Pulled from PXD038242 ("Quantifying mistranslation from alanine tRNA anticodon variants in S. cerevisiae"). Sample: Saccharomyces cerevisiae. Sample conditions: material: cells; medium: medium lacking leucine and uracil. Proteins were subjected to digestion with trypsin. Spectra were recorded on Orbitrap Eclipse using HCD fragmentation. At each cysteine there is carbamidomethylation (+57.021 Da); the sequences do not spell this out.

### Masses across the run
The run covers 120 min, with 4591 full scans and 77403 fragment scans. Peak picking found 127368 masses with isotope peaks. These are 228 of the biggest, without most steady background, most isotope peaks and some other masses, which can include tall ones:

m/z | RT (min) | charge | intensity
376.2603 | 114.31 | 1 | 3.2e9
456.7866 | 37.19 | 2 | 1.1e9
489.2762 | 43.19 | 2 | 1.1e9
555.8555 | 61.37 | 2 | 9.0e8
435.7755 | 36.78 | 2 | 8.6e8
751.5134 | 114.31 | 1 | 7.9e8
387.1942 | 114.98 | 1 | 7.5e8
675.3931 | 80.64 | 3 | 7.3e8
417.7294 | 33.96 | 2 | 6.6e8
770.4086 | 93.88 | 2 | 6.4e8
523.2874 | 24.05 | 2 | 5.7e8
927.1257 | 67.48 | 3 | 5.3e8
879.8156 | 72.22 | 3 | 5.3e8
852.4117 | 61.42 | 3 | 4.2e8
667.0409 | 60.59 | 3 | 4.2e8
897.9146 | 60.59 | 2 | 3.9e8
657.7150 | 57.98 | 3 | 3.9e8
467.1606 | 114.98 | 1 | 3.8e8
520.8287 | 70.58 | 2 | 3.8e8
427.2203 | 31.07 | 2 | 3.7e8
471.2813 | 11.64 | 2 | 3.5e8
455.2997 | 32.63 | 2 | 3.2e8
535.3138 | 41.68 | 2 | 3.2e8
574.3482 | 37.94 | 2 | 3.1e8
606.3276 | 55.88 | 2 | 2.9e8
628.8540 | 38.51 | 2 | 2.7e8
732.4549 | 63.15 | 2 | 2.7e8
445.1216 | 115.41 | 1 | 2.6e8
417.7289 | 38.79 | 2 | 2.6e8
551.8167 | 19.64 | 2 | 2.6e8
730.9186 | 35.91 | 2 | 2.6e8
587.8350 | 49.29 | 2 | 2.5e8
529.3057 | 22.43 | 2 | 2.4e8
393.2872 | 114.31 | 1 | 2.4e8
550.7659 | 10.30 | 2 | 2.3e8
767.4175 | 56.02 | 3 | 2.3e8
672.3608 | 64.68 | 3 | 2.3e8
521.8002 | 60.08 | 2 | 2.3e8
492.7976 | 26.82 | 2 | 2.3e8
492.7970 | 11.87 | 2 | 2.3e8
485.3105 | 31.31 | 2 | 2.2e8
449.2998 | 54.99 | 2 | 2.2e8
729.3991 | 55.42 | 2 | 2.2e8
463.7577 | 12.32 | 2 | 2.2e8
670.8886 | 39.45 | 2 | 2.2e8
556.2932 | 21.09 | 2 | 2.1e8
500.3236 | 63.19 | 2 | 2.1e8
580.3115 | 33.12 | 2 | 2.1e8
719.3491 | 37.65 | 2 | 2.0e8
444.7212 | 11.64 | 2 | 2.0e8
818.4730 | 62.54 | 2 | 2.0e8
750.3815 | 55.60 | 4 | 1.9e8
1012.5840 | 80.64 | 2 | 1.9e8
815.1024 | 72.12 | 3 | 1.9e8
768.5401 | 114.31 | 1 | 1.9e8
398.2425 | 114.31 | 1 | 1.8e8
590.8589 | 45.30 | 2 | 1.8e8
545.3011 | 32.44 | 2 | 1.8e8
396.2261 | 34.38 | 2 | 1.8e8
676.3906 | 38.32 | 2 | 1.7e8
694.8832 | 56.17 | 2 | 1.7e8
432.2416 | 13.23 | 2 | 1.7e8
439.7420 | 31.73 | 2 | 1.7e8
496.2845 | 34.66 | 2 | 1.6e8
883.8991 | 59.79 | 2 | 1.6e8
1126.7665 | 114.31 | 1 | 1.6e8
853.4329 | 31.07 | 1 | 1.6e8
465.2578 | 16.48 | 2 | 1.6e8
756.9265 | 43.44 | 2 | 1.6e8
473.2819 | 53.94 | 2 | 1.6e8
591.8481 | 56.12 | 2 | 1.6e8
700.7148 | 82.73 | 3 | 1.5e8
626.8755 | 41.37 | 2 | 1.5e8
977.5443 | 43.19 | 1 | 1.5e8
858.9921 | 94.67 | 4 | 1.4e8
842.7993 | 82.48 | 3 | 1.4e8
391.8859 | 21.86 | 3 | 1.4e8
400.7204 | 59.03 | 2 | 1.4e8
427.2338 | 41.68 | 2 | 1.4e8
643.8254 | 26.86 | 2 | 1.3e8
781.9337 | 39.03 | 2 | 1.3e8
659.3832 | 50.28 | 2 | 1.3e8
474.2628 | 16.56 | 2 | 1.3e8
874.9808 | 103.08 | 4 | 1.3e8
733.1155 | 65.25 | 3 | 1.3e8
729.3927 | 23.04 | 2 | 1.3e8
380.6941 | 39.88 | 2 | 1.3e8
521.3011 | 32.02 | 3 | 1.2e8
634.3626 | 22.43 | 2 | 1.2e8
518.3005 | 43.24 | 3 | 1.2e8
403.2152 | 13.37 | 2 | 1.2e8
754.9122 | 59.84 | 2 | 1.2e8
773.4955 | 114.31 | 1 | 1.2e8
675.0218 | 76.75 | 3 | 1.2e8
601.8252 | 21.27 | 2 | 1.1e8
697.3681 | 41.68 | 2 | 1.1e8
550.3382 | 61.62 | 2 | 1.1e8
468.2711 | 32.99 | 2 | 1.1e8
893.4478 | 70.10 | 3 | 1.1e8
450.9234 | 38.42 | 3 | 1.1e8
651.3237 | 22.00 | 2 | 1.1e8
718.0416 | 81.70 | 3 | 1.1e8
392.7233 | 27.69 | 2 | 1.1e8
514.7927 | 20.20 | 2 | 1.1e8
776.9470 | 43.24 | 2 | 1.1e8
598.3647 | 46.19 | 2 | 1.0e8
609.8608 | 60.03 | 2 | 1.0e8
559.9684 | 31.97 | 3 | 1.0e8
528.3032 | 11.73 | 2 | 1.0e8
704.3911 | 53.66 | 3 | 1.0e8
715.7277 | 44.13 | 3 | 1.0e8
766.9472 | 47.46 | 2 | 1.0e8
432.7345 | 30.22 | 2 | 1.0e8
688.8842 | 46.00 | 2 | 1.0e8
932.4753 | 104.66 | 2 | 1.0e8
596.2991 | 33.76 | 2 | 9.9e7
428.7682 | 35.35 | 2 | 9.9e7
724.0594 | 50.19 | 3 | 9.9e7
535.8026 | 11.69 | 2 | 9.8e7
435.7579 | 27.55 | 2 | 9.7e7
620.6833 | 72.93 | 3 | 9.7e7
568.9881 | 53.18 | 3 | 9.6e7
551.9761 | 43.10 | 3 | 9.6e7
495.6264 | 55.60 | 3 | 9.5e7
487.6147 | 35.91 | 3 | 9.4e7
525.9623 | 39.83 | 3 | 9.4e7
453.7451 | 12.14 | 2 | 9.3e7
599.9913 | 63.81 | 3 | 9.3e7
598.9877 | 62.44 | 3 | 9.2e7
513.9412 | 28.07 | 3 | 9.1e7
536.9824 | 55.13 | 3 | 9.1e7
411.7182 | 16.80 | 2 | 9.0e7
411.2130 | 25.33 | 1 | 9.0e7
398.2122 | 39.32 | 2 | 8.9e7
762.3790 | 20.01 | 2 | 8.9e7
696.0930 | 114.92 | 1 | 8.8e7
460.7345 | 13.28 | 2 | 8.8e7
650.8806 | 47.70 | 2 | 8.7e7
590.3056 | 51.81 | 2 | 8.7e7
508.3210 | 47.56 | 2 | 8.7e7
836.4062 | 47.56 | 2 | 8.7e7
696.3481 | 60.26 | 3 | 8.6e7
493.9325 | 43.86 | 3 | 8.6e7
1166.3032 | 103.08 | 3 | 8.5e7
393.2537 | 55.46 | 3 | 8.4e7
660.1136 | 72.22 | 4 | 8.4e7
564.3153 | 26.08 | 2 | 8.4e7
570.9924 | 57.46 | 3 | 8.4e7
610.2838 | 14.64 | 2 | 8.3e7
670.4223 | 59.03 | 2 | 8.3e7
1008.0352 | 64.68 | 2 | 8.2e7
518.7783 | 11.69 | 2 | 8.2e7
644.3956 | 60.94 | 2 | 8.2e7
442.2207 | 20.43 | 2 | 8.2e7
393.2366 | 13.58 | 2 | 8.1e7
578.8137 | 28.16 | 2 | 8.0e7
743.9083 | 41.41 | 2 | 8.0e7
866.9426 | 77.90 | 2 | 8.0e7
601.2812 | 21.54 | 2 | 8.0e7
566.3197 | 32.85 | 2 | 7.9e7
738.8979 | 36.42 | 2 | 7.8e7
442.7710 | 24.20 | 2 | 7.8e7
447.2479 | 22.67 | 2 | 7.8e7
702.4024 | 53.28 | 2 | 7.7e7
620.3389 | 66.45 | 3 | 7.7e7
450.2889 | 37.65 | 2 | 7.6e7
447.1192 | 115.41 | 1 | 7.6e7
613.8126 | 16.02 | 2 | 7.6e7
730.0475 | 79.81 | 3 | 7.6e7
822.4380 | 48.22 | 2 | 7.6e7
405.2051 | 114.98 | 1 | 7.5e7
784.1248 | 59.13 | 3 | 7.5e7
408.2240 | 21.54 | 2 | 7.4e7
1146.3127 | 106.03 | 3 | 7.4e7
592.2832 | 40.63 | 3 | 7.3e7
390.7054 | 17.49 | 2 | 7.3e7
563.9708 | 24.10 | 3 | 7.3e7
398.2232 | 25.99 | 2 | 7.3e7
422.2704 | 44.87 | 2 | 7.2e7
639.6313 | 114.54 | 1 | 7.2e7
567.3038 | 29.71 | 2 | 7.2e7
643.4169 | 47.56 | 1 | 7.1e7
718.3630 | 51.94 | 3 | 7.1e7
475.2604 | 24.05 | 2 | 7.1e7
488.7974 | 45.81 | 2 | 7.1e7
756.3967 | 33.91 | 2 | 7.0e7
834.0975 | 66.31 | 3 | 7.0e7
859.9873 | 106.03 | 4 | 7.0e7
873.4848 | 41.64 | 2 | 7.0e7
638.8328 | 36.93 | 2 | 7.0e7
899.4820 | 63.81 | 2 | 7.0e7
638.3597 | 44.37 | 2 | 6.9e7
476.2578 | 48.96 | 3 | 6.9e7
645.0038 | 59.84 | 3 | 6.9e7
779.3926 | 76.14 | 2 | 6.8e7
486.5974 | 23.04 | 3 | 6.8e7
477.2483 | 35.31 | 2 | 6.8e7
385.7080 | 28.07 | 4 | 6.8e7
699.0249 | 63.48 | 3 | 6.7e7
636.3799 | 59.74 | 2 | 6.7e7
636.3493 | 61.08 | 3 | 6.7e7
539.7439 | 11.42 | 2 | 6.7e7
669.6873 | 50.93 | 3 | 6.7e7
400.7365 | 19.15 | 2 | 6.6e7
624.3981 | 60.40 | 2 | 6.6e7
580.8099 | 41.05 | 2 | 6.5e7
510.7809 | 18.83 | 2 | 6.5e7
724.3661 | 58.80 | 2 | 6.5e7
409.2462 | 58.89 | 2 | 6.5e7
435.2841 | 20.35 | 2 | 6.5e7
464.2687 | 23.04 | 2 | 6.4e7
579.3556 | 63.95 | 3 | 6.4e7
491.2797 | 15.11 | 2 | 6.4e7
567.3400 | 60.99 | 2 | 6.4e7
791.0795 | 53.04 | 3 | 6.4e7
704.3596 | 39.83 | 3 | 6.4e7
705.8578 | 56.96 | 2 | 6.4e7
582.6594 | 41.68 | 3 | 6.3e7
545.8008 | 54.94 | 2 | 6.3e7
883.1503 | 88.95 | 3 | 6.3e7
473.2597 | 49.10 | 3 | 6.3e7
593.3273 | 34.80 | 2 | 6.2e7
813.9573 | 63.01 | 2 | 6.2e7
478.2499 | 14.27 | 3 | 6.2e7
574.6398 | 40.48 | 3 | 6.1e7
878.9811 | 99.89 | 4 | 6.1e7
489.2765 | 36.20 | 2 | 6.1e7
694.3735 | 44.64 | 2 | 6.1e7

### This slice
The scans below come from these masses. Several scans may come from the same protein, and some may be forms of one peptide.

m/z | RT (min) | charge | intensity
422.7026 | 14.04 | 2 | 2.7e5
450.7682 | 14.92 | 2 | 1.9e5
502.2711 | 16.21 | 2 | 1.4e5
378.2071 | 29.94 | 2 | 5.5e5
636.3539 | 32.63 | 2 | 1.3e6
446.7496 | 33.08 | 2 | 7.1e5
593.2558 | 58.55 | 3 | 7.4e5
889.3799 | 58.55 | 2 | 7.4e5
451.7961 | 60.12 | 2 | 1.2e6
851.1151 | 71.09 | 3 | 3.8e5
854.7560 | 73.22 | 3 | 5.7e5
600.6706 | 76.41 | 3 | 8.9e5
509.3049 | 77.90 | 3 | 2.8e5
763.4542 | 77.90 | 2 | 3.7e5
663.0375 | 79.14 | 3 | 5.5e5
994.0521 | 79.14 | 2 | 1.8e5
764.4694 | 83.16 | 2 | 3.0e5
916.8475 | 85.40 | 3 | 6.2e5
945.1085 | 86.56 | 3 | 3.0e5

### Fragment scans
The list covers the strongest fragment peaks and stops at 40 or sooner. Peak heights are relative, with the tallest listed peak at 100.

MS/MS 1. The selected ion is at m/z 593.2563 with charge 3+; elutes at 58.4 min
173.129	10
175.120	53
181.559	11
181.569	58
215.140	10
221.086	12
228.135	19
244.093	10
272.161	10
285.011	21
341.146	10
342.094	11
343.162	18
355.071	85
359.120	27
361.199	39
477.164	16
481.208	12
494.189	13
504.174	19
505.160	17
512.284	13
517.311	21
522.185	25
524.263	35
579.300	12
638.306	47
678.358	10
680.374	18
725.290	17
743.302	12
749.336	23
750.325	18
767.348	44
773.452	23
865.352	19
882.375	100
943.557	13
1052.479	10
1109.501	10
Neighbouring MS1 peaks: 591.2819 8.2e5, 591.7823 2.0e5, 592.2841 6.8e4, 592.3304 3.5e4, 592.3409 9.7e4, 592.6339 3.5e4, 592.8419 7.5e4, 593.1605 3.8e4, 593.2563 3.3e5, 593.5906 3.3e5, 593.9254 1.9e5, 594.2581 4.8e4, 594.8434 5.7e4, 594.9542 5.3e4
Peak assignments: 175.120 [y1 +R]; 361.199 [y2 +W]; 524.263 [y3 +Y]; 638.306 [y4 +N]; 767.348 [y5 +E]; 882.375 [y6 +D]; 1052.479 [y7 +K(+42.01)]; 1109.501 [y8 +G]; 244.093 [b2 +QD]; 359.120 [b3 +D]; 522.185 [b4 +Y]; 749.336 [y5-H2O]; 750.325 [y5-NH3]; 865.352 [y6-NH3]; 342.094 [b3-NH3]; 504.174 [b4-H2O]; 505.160 [b4-NH3]; 494.189 [a4]; 228.135 [internal GK(+42.01)]; 343.162 [internal GK(+42.01)D]
Sequence: QDDYFGK(+42.01)DENYWR (confidence 0.99)

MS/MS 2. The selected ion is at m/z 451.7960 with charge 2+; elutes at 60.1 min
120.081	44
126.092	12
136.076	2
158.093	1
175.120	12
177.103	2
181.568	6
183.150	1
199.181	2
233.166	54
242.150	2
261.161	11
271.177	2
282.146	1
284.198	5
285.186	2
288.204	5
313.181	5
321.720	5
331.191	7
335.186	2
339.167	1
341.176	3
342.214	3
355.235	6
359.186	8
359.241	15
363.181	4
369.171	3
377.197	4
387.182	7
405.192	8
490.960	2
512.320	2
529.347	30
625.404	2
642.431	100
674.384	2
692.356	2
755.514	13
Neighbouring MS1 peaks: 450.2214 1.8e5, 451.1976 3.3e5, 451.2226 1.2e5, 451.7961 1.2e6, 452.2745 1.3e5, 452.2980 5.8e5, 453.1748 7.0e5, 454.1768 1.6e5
Peak assignments: 175.120 [y1 +R]; 288.204 [y2 +L]; 359.241 [y3 +A]; 529.347 [y4 +K(+42.01)]; 642.431 [y5 +L]; 321.720 [y5^2+]; 755.514 [y6 +I]; 261.161 [b2 +FI]; 158.093 [y1-NH3]; 271.177 [y2-NH3]; 342.214 [y3-NH3]; 512.320 [y4-NH3]; 625.404 [y5-NH3]; 233.166 [a2]; 242.150 [internal K(+42.01)A]; 284.198 [internal LK(+42.01)]; 355.235 [internal LK(+42.01)A]; 120.081 [imm(F)]; 126.092 [imm(K(ac)-NH3)]
Sequence: FILK(+42.01)ALR (confidence 0.99)

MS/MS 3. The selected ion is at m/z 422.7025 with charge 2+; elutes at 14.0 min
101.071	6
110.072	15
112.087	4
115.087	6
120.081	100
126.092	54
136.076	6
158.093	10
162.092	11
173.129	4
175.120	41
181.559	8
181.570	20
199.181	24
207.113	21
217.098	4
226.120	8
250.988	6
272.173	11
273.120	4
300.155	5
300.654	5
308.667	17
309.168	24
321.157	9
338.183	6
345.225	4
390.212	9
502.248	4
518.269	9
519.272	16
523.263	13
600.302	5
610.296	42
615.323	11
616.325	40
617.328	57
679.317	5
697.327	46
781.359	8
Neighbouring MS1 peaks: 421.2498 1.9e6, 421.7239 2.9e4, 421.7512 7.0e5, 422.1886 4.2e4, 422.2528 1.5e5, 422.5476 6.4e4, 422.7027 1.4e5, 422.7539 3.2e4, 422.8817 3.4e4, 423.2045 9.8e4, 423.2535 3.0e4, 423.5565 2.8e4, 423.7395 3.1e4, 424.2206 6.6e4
Peak assignments: 175.120 [y1 +R]; 338.183 [y2 +Y]; 523.263 [y4 +GQ]; 610.296 [y5 +S]; 697.327 [y6 +S]; 158.093 [y1-NH3]; 321.157 [y2-NH3]; 679.317 [y6-H2O]; 217.098 [b2-H2O]; 207.113 [a2]; 273.120 [internal SGQ]; 101.071 [imm(Q)]; 112.087 [imm(R-NH3)]; 120.081 [imm(F)]; 136.076 [imm(Y)]
Sequence: FSSGQYR (confidence 0.99)

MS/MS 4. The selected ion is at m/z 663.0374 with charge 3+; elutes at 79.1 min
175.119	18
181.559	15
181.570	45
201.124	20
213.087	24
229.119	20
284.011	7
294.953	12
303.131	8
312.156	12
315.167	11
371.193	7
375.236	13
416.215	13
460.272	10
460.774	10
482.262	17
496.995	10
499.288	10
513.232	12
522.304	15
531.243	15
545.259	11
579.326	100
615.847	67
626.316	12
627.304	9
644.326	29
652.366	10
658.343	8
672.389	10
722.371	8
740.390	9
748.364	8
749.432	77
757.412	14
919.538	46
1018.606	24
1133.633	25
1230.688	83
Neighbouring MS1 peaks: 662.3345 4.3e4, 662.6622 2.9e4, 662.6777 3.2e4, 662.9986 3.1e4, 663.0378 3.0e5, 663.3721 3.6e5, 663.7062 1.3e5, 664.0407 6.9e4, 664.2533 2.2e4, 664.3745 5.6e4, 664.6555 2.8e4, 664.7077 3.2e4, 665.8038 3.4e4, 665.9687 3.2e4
Peak assignments: 175.119 [y1 +R]; 375.236 [y3 +SL]; 522.304 [y4 +F]; 579.326 [y5 +G]; 749.432 [y6 +K(+42.01)]; 919.538 [y7 +K(+42.01)]; 460.272 [y7^2+]; 1018.606 [y8 +V]; 1133.633 [y9 +D]; 1230.688 [y10 +P]; 615.847 [y10^2+]; 672.389 [y11^2+ +L]; 229.119 [b2 +VE]; 531.243 [b5 +TSN]; 644.326 [b6 +I]; 757.412 [b7 +L]; 312.156 [b3-H2O]; 513.232 [b5-H2O]; 626.316 [b6-H2O]; 627.304 [b6-NH3]; 740.390 [b7-NH3]; 201.124 [a2]; 213.087 [internal PD]; 303.131 [internal TSN]; 315.167 [internal SNI]; 416.215 [internal TSNI]; 482.262 [internal PDVK(+42.01)]; 652.366 [internal PDVK(+42.01)K(+42.01)]; 460.774 [y7^2+ 13C]
Sequence: VETSNILPDVK(+42.01)K(+42.01)GFSLR (confidence 0.90)

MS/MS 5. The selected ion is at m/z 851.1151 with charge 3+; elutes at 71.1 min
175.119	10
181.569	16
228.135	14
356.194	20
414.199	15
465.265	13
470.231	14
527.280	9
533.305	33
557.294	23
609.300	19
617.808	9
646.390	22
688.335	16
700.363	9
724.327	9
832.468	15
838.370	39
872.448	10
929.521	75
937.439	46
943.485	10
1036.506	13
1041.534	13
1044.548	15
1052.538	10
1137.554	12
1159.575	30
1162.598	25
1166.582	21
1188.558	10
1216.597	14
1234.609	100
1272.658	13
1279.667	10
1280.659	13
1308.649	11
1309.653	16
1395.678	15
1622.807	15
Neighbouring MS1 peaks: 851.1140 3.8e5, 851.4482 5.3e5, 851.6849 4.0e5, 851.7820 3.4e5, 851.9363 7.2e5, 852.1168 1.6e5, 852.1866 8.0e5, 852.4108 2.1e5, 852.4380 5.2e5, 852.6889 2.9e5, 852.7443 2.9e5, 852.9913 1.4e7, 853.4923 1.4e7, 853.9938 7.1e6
Peak assignments: 175.119 [y1 +R]; 533.305 [y4 +TSK(+42.01)]; 646.390 [y5 +I]; 832.468 [y6 +W]; 929.521 [y7 +P]; 465.265 [y7^2+]; 1044.548 [y8 +D]; 1159.575 [y9 +D]; 1272.658 [y10 +L]; 1162.598 [y20^2+]; 228.135 [b2 +LN]; 1166.582 [b11]; 1279.667 [b12 +L]; 1622.807 [b15 +LDD]; 1280.659 [b12 13C]
Sequence: LNPADRPTATELLDDPWITSK(+42.01)R (confidence 0.90)

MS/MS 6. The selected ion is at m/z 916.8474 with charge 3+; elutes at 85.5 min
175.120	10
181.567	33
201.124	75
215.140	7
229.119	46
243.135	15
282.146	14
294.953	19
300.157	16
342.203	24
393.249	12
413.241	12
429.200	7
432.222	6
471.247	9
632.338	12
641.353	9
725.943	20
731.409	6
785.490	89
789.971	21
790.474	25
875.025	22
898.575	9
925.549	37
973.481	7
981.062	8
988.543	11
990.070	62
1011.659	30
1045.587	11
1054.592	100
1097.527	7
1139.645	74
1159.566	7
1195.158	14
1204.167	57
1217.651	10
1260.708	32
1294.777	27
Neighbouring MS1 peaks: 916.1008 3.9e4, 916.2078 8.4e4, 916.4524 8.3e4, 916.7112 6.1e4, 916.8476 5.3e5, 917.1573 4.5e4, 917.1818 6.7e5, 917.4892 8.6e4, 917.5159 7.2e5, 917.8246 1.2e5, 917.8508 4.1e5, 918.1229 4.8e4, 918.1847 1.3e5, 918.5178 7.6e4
Peak assignments: 175.120 [y1 +R]; 785.490 [y7]; 393.249 [y7^2+]; 898.575 [y8 +I]; 1011.659 [y9 +L]; 1294.777 [y12 +PAD]; 725.943 [y13^2+ +R]; 789.971 [y14^2+ +Q]; 875.025 [y15^2+ +K(+42.01)]; 925.549 [y16^2+ +T]; 990.070 [y17^2+ +E]; 1054.592 [y18^2+ +E]; 1139.645 [y19^2+ +K(+42.01)]; 1204.167 [y20^2+ +E]; 1260.708 [y21^2+ +L]; 229.119 [b2 +DI]; 342.203 [b3 +L]; 471.247 [b4 +E]; 641.353 [b5 +K(+42.01)]; 981.062 [y17-H2O^2+]; 1045.587 [y18-H2O^2+]; 1195.158 [y20-H2O^2+]; 201.124 [a2]; 215.140 [internal LT]; 243.135 [internal LE]; 282.146 [internal EK(+42.01)-H2O]; 300.157 [internal EK(+42.01)]; 413.241 [internal LEK(+42.01)]; 429.200 [internal EK(+42.01)E]; 790.474 [y14^2+ 13C]
Sequence: DILEK(+42.01)EETK(+42.01)QRPADLIPSVLTIR (confidence 0.90)

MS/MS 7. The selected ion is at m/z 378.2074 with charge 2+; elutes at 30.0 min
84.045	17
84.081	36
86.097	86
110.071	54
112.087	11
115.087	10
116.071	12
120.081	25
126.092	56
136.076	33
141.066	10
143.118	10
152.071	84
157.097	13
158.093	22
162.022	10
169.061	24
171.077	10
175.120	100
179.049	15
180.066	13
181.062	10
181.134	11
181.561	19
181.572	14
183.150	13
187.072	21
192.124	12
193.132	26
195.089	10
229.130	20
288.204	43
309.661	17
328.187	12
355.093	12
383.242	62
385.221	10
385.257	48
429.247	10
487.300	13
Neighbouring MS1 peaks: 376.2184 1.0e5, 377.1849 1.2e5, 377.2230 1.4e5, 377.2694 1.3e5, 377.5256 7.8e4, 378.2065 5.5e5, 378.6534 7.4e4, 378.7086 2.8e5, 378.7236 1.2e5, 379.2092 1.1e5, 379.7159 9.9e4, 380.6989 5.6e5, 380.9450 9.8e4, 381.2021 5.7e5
Peak assignments: no ion series assigned
Sequence: unknown

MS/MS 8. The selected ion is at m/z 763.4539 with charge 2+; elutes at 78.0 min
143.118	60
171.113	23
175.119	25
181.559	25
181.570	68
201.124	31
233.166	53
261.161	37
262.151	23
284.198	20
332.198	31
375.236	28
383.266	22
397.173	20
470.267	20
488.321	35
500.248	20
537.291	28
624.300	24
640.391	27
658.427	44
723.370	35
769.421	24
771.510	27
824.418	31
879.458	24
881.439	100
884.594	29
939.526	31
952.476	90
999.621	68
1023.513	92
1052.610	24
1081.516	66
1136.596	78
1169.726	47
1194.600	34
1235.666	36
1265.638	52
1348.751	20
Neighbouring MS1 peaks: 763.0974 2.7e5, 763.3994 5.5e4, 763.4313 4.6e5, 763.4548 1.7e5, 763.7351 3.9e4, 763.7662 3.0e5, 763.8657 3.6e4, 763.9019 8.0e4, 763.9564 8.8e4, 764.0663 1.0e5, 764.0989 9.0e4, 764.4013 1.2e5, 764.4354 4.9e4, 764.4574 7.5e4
Peak assignments: 175.119 [y1 +R]; 262.151 [y2 +S]; 375.236 [y3 +I]; 488.321 [y4 +I]; 658.427 [y5 +K(+42.01)]; 771.510 [y6 +L]; 884.594 [y7 +L]; 999.621 [y8 +D]; 1169.726 [y9 +K(+42.01)]; 640.391 [y10-H2O^2+]; 624.300 [b5-H2O]; 201.124 [a2]; 143.118 [imm(K(ac))]
Sequence: EVQK(+42.01)DLLK(+42.01)IISR (confidence 0.90)

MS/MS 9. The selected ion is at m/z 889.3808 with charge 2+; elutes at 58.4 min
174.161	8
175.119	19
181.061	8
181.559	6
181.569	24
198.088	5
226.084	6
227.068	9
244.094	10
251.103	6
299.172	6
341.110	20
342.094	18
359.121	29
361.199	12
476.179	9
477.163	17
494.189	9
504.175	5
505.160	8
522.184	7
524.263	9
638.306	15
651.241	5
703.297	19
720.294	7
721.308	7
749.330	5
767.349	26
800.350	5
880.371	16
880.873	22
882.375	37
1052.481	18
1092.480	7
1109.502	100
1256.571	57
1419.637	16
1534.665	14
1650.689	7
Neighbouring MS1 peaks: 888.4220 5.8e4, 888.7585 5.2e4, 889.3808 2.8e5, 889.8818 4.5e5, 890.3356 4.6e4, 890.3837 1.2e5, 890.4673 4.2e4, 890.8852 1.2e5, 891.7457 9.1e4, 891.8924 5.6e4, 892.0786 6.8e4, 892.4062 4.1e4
Same neutral mass as scan 1, in a different charge state and at about the same time. Recurring here: that scan's y1, y2, y3, y4, y5, y6, y7 and y8.
Peak assignments: 175.119 [y1 +R]; 361.199 [y2 +W]; 524.263 [y3 +Y]; 638.306 [y4 +N]; 767.349 [y5 +E]; 882.375 [y6 +D]; 1052.481 [y7 +K(+42.01)]; 1109.502 [y8 +G]; 1256.571 [y9 +F]; 1419.637 [y10 +Y]; 1534.665 [y11 +D]; 244.094 [b2 +QD]; 359.121 [b3 +D]; 522.184 [b4 +Y]; 1092.480 [y8-NH3]; 226.084 [b2-H2O]; 227.068 [b2-NH3]; 341.110 [b3-H2O]; 342.094 [b3-NH3]; 504.175 [b4-H2O]; 505.160 [b4-NH3]; 651.241 [b5-H2O]; 494.189 [a4]; 880.371 [parent-H2O^2+]; 880.873 [parent-NH3^2+]
Sequence: QDDYFGK(+42.01)DENYWR (confidence 0.99)

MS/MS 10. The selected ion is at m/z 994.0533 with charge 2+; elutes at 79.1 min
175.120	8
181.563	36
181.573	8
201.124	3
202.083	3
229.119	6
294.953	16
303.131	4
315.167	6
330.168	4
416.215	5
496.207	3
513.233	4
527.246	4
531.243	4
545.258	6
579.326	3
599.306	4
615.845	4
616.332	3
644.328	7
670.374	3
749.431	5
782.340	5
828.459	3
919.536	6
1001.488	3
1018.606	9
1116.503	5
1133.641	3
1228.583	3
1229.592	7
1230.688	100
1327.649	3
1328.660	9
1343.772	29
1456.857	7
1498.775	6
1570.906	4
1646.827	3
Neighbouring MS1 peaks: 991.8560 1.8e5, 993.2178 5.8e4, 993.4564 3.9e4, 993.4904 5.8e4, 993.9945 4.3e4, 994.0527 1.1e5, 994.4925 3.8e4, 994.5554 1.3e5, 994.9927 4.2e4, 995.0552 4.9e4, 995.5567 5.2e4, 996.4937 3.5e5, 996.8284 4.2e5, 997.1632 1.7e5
The same neutral mass as scan 4, in a different charge state and at about the same time. Recurring here: scan 4's y1, y5, y6, y7, y8, y9, y10 and y10^2+.
Peak assignments: 175.120 [y1 +R]; 579.326 [y5]; 749.431 [y6 +K(+42.01)]; 919.536 [y7 +K(+42.01)]; 1018.606 [y8 +V]; 1133.641 [y9 +D]; 1230.688 [y10 +P]; 615.845 [y10^2+]; 1343.772 [y11 +L]; 1456.857 [y12 +I]; 1570.906 [y13 +N]; 229.119 [b2 +VE]; 330.168 [b3 +T]; 531.243 [b5 +SN]; 644.328 [b6 +I]; 513.233 [b5-H2O]; 201.124 [a2]; 616.332 [a6]; 202.083 [internal SN]; 303.131 [internal TSN]; 315.167 [internal SNI]; 416.215 [internal TSNI]
Sequence: VETSNILPDVK(+42.01)K(+42.01)GFSLR (confidence 0.90)

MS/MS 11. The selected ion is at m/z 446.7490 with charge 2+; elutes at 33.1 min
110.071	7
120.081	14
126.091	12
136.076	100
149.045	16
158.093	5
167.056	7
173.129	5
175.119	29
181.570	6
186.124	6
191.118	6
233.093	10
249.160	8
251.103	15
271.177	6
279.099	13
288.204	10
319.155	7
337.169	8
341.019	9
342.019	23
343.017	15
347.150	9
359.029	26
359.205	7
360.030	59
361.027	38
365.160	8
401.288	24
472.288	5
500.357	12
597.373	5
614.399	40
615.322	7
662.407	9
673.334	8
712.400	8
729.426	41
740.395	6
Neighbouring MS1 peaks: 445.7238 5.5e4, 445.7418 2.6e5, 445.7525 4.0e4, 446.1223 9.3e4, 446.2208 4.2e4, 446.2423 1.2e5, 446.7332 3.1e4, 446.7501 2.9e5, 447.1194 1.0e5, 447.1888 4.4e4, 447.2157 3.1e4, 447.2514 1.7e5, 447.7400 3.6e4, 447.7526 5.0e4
Peak assignments: 175.119 [y1 +R]; 288.204 [y2 +I]; 401.288 [y3 +I]; 500.357 [y4 +V]; 614.399 [y5 +N]; 729.426 [y6 +D]; 279.099 [b2 +YD]; 158.093 [y1-NH3]; 271.177 [y2-NH3]; 597.373 [y5-NH3]; 712.400 [y6-NH3]; 251.103 [a2]; 136.076 [imm(Y)]
Sequence: YDNVIIR (confidence 0.99)

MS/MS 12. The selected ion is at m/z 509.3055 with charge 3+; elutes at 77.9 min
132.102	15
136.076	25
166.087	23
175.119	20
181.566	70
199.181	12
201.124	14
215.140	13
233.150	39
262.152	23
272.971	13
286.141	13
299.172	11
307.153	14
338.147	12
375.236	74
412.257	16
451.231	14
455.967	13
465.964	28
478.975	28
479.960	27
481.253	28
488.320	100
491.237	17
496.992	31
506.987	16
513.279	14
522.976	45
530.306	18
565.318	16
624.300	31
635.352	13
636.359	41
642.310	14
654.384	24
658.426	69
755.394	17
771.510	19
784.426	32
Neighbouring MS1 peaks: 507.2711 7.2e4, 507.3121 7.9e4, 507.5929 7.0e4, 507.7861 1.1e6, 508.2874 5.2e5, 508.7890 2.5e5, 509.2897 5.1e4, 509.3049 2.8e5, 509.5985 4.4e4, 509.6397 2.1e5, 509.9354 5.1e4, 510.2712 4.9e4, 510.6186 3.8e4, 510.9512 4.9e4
Same neutral mass as scan 8, at another charge and at about the same time. The peaks in common include that scan's y1, y2, y3, y4, y5 and y6.
Peak assignments: 175.119 [y1 +R]; 262.152 [y2 +S]; 375.236 [y3 +I]; 488.320 [y4 +I]; 658.426 [y5 +K(+42.01)]; 771.510 [y6 +L]; 642.310 [b5]; 755.394 [b6 +L]; 624.300 [b5-H2O]; 201.124 [a2]
Sequence: EVQK(+42.01)DLLK(+42.01)IISR (confidence 0.75)

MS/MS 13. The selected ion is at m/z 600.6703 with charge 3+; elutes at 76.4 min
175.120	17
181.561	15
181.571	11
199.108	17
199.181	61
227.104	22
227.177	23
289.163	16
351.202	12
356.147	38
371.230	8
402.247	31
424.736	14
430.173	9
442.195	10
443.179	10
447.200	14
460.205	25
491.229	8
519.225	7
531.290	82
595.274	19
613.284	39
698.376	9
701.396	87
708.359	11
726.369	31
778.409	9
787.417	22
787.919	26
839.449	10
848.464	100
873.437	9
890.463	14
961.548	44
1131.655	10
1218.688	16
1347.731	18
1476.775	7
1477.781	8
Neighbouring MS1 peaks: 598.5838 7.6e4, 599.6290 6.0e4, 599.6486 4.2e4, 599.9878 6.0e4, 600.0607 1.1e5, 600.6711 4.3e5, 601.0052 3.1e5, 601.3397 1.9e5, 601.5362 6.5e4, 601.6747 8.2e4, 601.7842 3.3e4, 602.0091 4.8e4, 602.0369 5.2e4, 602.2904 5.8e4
Peak assignments: no ion series assigned
Sequence: unknown

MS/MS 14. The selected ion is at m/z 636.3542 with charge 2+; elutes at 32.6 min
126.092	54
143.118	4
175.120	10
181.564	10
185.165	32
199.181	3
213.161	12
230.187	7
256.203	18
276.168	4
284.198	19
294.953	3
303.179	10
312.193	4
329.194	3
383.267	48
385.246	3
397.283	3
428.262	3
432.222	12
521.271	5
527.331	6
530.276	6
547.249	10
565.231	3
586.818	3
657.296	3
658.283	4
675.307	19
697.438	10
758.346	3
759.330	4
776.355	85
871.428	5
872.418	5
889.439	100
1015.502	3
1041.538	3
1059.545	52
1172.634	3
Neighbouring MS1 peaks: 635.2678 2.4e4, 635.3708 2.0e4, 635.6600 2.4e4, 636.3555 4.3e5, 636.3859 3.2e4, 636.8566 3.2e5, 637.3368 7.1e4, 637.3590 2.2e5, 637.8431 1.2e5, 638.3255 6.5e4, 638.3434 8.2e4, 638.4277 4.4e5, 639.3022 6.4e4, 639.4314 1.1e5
Peak assignments: 175.120 [y1 +R]; 303.179 [y2 +Q]; 432.222 [y3 +E]; 547.249 [y4 +D]; 675.307 [y5 +Q]; 776.355 [y6 +T]; 889.439 [y7 +L]; 1059.545 [y8 +K(+42.01)]; 530.276 [y8^2+]; 1172.634 [y9 +L]; 586.818 [y9^2+]; 213.161 [b2 +VL]; 383.267 [b3 +K(+42.01)]; 657.296 [y5-H2O]; 658.283 [y5-NH3]; 758.346 [y6-H2O]; 759.330 [y6-NH3]; 871.428 [y7-H2O]; 872.418 [y7-NH3]; 1041.538 [y8-H2O]; 521.271 [y8-H2O^2+]; 185.165 [a2]; 256.203 [internal LK(+42.01)-CO]; 284.198 [internal LK(+42.01)]; 385.246 [internal K(+42.01)LT]; 397.283 [internal LK(+42.01)L]; 126.092 [imm(K(ac)-NH3)]; 143.118 [imm(K(ac))]
Sequence: VLK(+42.01)LTQDEQR (confidence 0.99)

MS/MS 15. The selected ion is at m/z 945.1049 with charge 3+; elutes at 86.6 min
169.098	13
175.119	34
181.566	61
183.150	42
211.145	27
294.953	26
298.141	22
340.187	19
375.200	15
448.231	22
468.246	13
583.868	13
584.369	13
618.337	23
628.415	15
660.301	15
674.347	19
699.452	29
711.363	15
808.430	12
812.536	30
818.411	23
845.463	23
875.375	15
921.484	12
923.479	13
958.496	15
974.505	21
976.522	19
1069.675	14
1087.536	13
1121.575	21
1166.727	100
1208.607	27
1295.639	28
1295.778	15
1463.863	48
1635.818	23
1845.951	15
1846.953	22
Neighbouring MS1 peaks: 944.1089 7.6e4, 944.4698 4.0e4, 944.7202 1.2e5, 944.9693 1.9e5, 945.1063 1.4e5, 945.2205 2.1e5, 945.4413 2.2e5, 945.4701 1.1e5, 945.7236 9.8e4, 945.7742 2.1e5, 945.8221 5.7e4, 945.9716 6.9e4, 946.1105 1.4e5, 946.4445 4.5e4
Peak assignments: 175.119 [y1 +R]; 448.231 [y3 +SW]; 618.337 [y4 +K(+42.01)]; 845.463 [y6 +NI]; 974.505 [y7 +E]; 1121.575 [y8 +F]; 1208.607 [y9 +S]; 1295.639 [y10 +S]; 875.375 [b8]
Sequence: GADCCVLVYDVTNASSFENIK(+42.01)SWR (confidence 0.90)

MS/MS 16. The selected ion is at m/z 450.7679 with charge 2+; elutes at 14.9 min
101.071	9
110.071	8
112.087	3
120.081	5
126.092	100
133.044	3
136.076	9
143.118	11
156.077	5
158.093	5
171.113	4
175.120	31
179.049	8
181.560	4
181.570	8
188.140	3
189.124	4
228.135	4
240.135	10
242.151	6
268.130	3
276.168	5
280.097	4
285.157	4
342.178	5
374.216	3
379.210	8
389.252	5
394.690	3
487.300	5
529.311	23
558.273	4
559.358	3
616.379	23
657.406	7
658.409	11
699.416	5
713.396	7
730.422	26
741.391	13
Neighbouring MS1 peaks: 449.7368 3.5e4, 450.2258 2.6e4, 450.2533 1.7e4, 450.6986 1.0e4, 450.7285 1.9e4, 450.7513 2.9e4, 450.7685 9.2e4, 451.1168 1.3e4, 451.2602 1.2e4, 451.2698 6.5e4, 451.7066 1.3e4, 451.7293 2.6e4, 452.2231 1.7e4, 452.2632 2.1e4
Peak assignments: 175.120 [y1 +R]; 276.168 [y2 +T]; 389.252 [y3 +L]; 559.358 [y4 +K(+42.01)]; 616.379 [y5 +G]; 730.422 [y6 +N]; 285.157 [b2 +K(+42.01)N]; 342.178 [b3 +G]; 158.093 [y1-NH3]; 713.396 [y6-NH3]; 268.130 [b2-NH3]; 143.118 [a1]; 112.087 [imm(R-NH3)]; 126.092 [imm(K(ac)-NH3)]
Sequence: K(+42.01)NGK(+42.01)LTR (confidence 0.85)

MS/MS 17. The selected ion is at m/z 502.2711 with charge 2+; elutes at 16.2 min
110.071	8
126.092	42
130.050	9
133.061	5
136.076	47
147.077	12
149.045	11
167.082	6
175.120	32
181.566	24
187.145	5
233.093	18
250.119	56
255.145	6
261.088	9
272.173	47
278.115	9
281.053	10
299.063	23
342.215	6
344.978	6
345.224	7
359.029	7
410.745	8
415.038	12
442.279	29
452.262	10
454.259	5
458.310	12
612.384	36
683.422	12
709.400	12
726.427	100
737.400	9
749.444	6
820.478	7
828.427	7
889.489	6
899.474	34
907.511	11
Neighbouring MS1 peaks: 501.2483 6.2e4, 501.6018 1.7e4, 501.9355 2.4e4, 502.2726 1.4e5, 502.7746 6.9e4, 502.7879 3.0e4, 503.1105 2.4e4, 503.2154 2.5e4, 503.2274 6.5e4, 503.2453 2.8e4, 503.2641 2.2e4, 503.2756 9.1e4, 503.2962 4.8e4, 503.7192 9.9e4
Peak assignments: 175.120 [y1 +R]; 272.173 [y2 +P]; 442.279 [y3 +K(+42.01)]; 612.384 [y4 +K(+42.01)]; 726.427 [y5 +N]; 889.489 [y6 +Y]; 278.115 [b2 +NY]; 255.145 [y2-NH3]; 709.400 [y5-NH3]; 261.088 [b2-NH3]; 250.119 [a2]; 126.092 [imm(K(ac)-NH3)]; 136.076 [imm(Y)]
Sequence: NYNK(+42.01)K(+42.01)PR (confidence 0.90)

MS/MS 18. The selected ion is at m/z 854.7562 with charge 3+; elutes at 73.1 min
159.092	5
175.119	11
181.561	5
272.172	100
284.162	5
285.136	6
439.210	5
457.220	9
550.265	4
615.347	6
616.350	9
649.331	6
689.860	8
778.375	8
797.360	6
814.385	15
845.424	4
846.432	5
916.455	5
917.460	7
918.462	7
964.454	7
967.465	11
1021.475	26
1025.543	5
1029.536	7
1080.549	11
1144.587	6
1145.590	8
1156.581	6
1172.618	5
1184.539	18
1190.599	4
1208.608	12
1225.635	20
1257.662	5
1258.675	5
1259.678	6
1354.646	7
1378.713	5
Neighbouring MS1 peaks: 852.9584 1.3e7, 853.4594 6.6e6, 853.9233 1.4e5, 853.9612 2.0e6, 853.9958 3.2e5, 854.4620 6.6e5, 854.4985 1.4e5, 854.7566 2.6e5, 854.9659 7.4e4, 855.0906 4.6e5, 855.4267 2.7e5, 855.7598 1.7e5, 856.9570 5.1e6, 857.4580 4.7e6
Peak assignments: 175.119 [y1 +R]; 272.172 [y2 +P]; 550.265 [y4 +YD]; 649.331 [y5 +V]; 778.375 [y6 +E]; 964.454 [y7 +W]; 1021.475 [y8 +G]; 1184.539 [y9 +Y]; 1354.646 [y10 +K(+42.01)]; 285.136 [b2 +HF]; 457.220 [b4 +AT]; 797.360 [b7 +PQD]; 967.465 [b8 +K(+42.01)]; 1080.549 [b9 +L]; 1208.608 [b10 +Q]; 1378.713 [b11 +K(+42.01)]; 689.860 [b11^2+]; 439.210 [b4-H2O]; 1190.599 [b10-H2O]; 159.092 [imm(W)]
Sequence: HFATPQDK(+42.01)LQK(+42.01)YGWEVYDPR (confidence 0.90)

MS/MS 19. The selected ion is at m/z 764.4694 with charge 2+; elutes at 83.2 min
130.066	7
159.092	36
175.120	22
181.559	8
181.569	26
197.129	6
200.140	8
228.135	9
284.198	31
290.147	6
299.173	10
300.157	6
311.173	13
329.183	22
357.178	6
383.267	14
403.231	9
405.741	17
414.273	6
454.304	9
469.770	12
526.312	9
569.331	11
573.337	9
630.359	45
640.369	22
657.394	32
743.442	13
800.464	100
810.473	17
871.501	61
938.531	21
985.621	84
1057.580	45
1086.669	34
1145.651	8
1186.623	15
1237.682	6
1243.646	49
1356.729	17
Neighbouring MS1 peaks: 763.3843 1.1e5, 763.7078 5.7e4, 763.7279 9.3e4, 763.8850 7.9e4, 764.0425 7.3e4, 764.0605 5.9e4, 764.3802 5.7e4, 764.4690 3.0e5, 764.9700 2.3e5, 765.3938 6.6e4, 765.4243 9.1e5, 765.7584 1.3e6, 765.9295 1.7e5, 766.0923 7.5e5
Peak assignments: 175.120 [y1 +R]; 985.621 [y8]; 1086.669 [y9 +T]; 329.183 [b3 +LTN]; 640.369 [b6 +ITP]; 197.129 [b2-H2O]; 311.173 [b3-H2O]; 454.304 [internal GK(+42.01)LL]
Sequence: LTNITPGK(+42.01)LLFIR (confidence 0.99)

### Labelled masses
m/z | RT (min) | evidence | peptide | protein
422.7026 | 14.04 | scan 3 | FSSGQYR | YLL032C
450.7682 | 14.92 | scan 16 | K(+42.01)NGK(+42.01)LTR | YLL032C (or a close relative)
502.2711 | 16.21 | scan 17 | NYNK(+42.01)K(+42.01)PR | RNH70
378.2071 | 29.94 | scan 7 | not assigned | -
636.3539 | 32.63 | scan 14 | VLK(+42.01)LTQDEQR | CWH41
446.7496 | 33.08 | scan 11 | YDNVIIR | YLL032C
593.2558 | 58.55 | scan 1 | QDDYFGK(+42.01)DENYWR | CWH41
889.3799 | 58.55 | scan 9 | QDDYFGK(+42.01)DENYWR | CWH41
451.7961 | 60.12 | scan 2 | FILK(+42.01)ALR | CMK2
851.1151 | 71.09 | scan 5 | LNPADRPTATELLDDPWITSK(+42.01)R | CMK2
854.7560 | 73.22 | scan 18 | HFATPQDK(+42.01)LQK(+42.01)YGWEVYDPR | CWH41
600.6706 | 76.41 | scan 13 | not assigned | -
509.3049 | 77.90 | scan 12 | EVQK(+42.01)DLLK(+42.01)IISR (uncertain) | RNH70, if the peptide is right
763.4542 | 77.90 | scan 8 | EVQK(+42.01)DLLK(+42.01)IISR | RNH70
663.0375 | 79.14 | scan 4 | VETSNILPDVK(+42.01)K(+42.01)GFSLR | CMK2
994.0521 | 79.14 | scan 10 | VETSNILPDVK(+42.01)K(+42.01)GFSLR | CMK2
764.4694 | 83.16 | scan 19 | LTNITPGK(+42.01)LLFIR | YLL032C
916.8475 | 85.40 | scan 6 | DILEK(+42.01)EETK(+42.01)QRPADLIPSVLTIR | CWH41
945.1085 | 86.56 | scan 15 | GADCCVLVYDVTNASSFENIK(+42.01)SWR | YPT7

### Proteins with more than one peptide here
- Scans 1, 6, 9, 14 and 18: 4 peptides of Mannosyl-oligosaccharide glucosidase (CWH41, P53008). These scans cover residues 88-107, 255-277, 635-644 and 732-744 of its 833 residues.
- Scans 2, 4, 5 and 10: 3 peptides of Calcium/calmodulin-dependent protein kinase II (CMK2, P22517). These scans cover residues 285-330 of its 447 residues.
- Scans 3, 11, 16 and 19: 4 peptides of KH domain-containing protein YLL032C (YLL032C, Q07834). These scans cover residues 270-282, 432-438, 534-540 and 574-580 of its 825 residues. 1 of the peptides could also come from a close relative.
- Scans 8 and 17: 2 peptides of RNA exonuclease 1 (RNH70, P53331). These scans cover residues 290-301 and 459-465 of its 553 residues. Scan 12 may belong here too.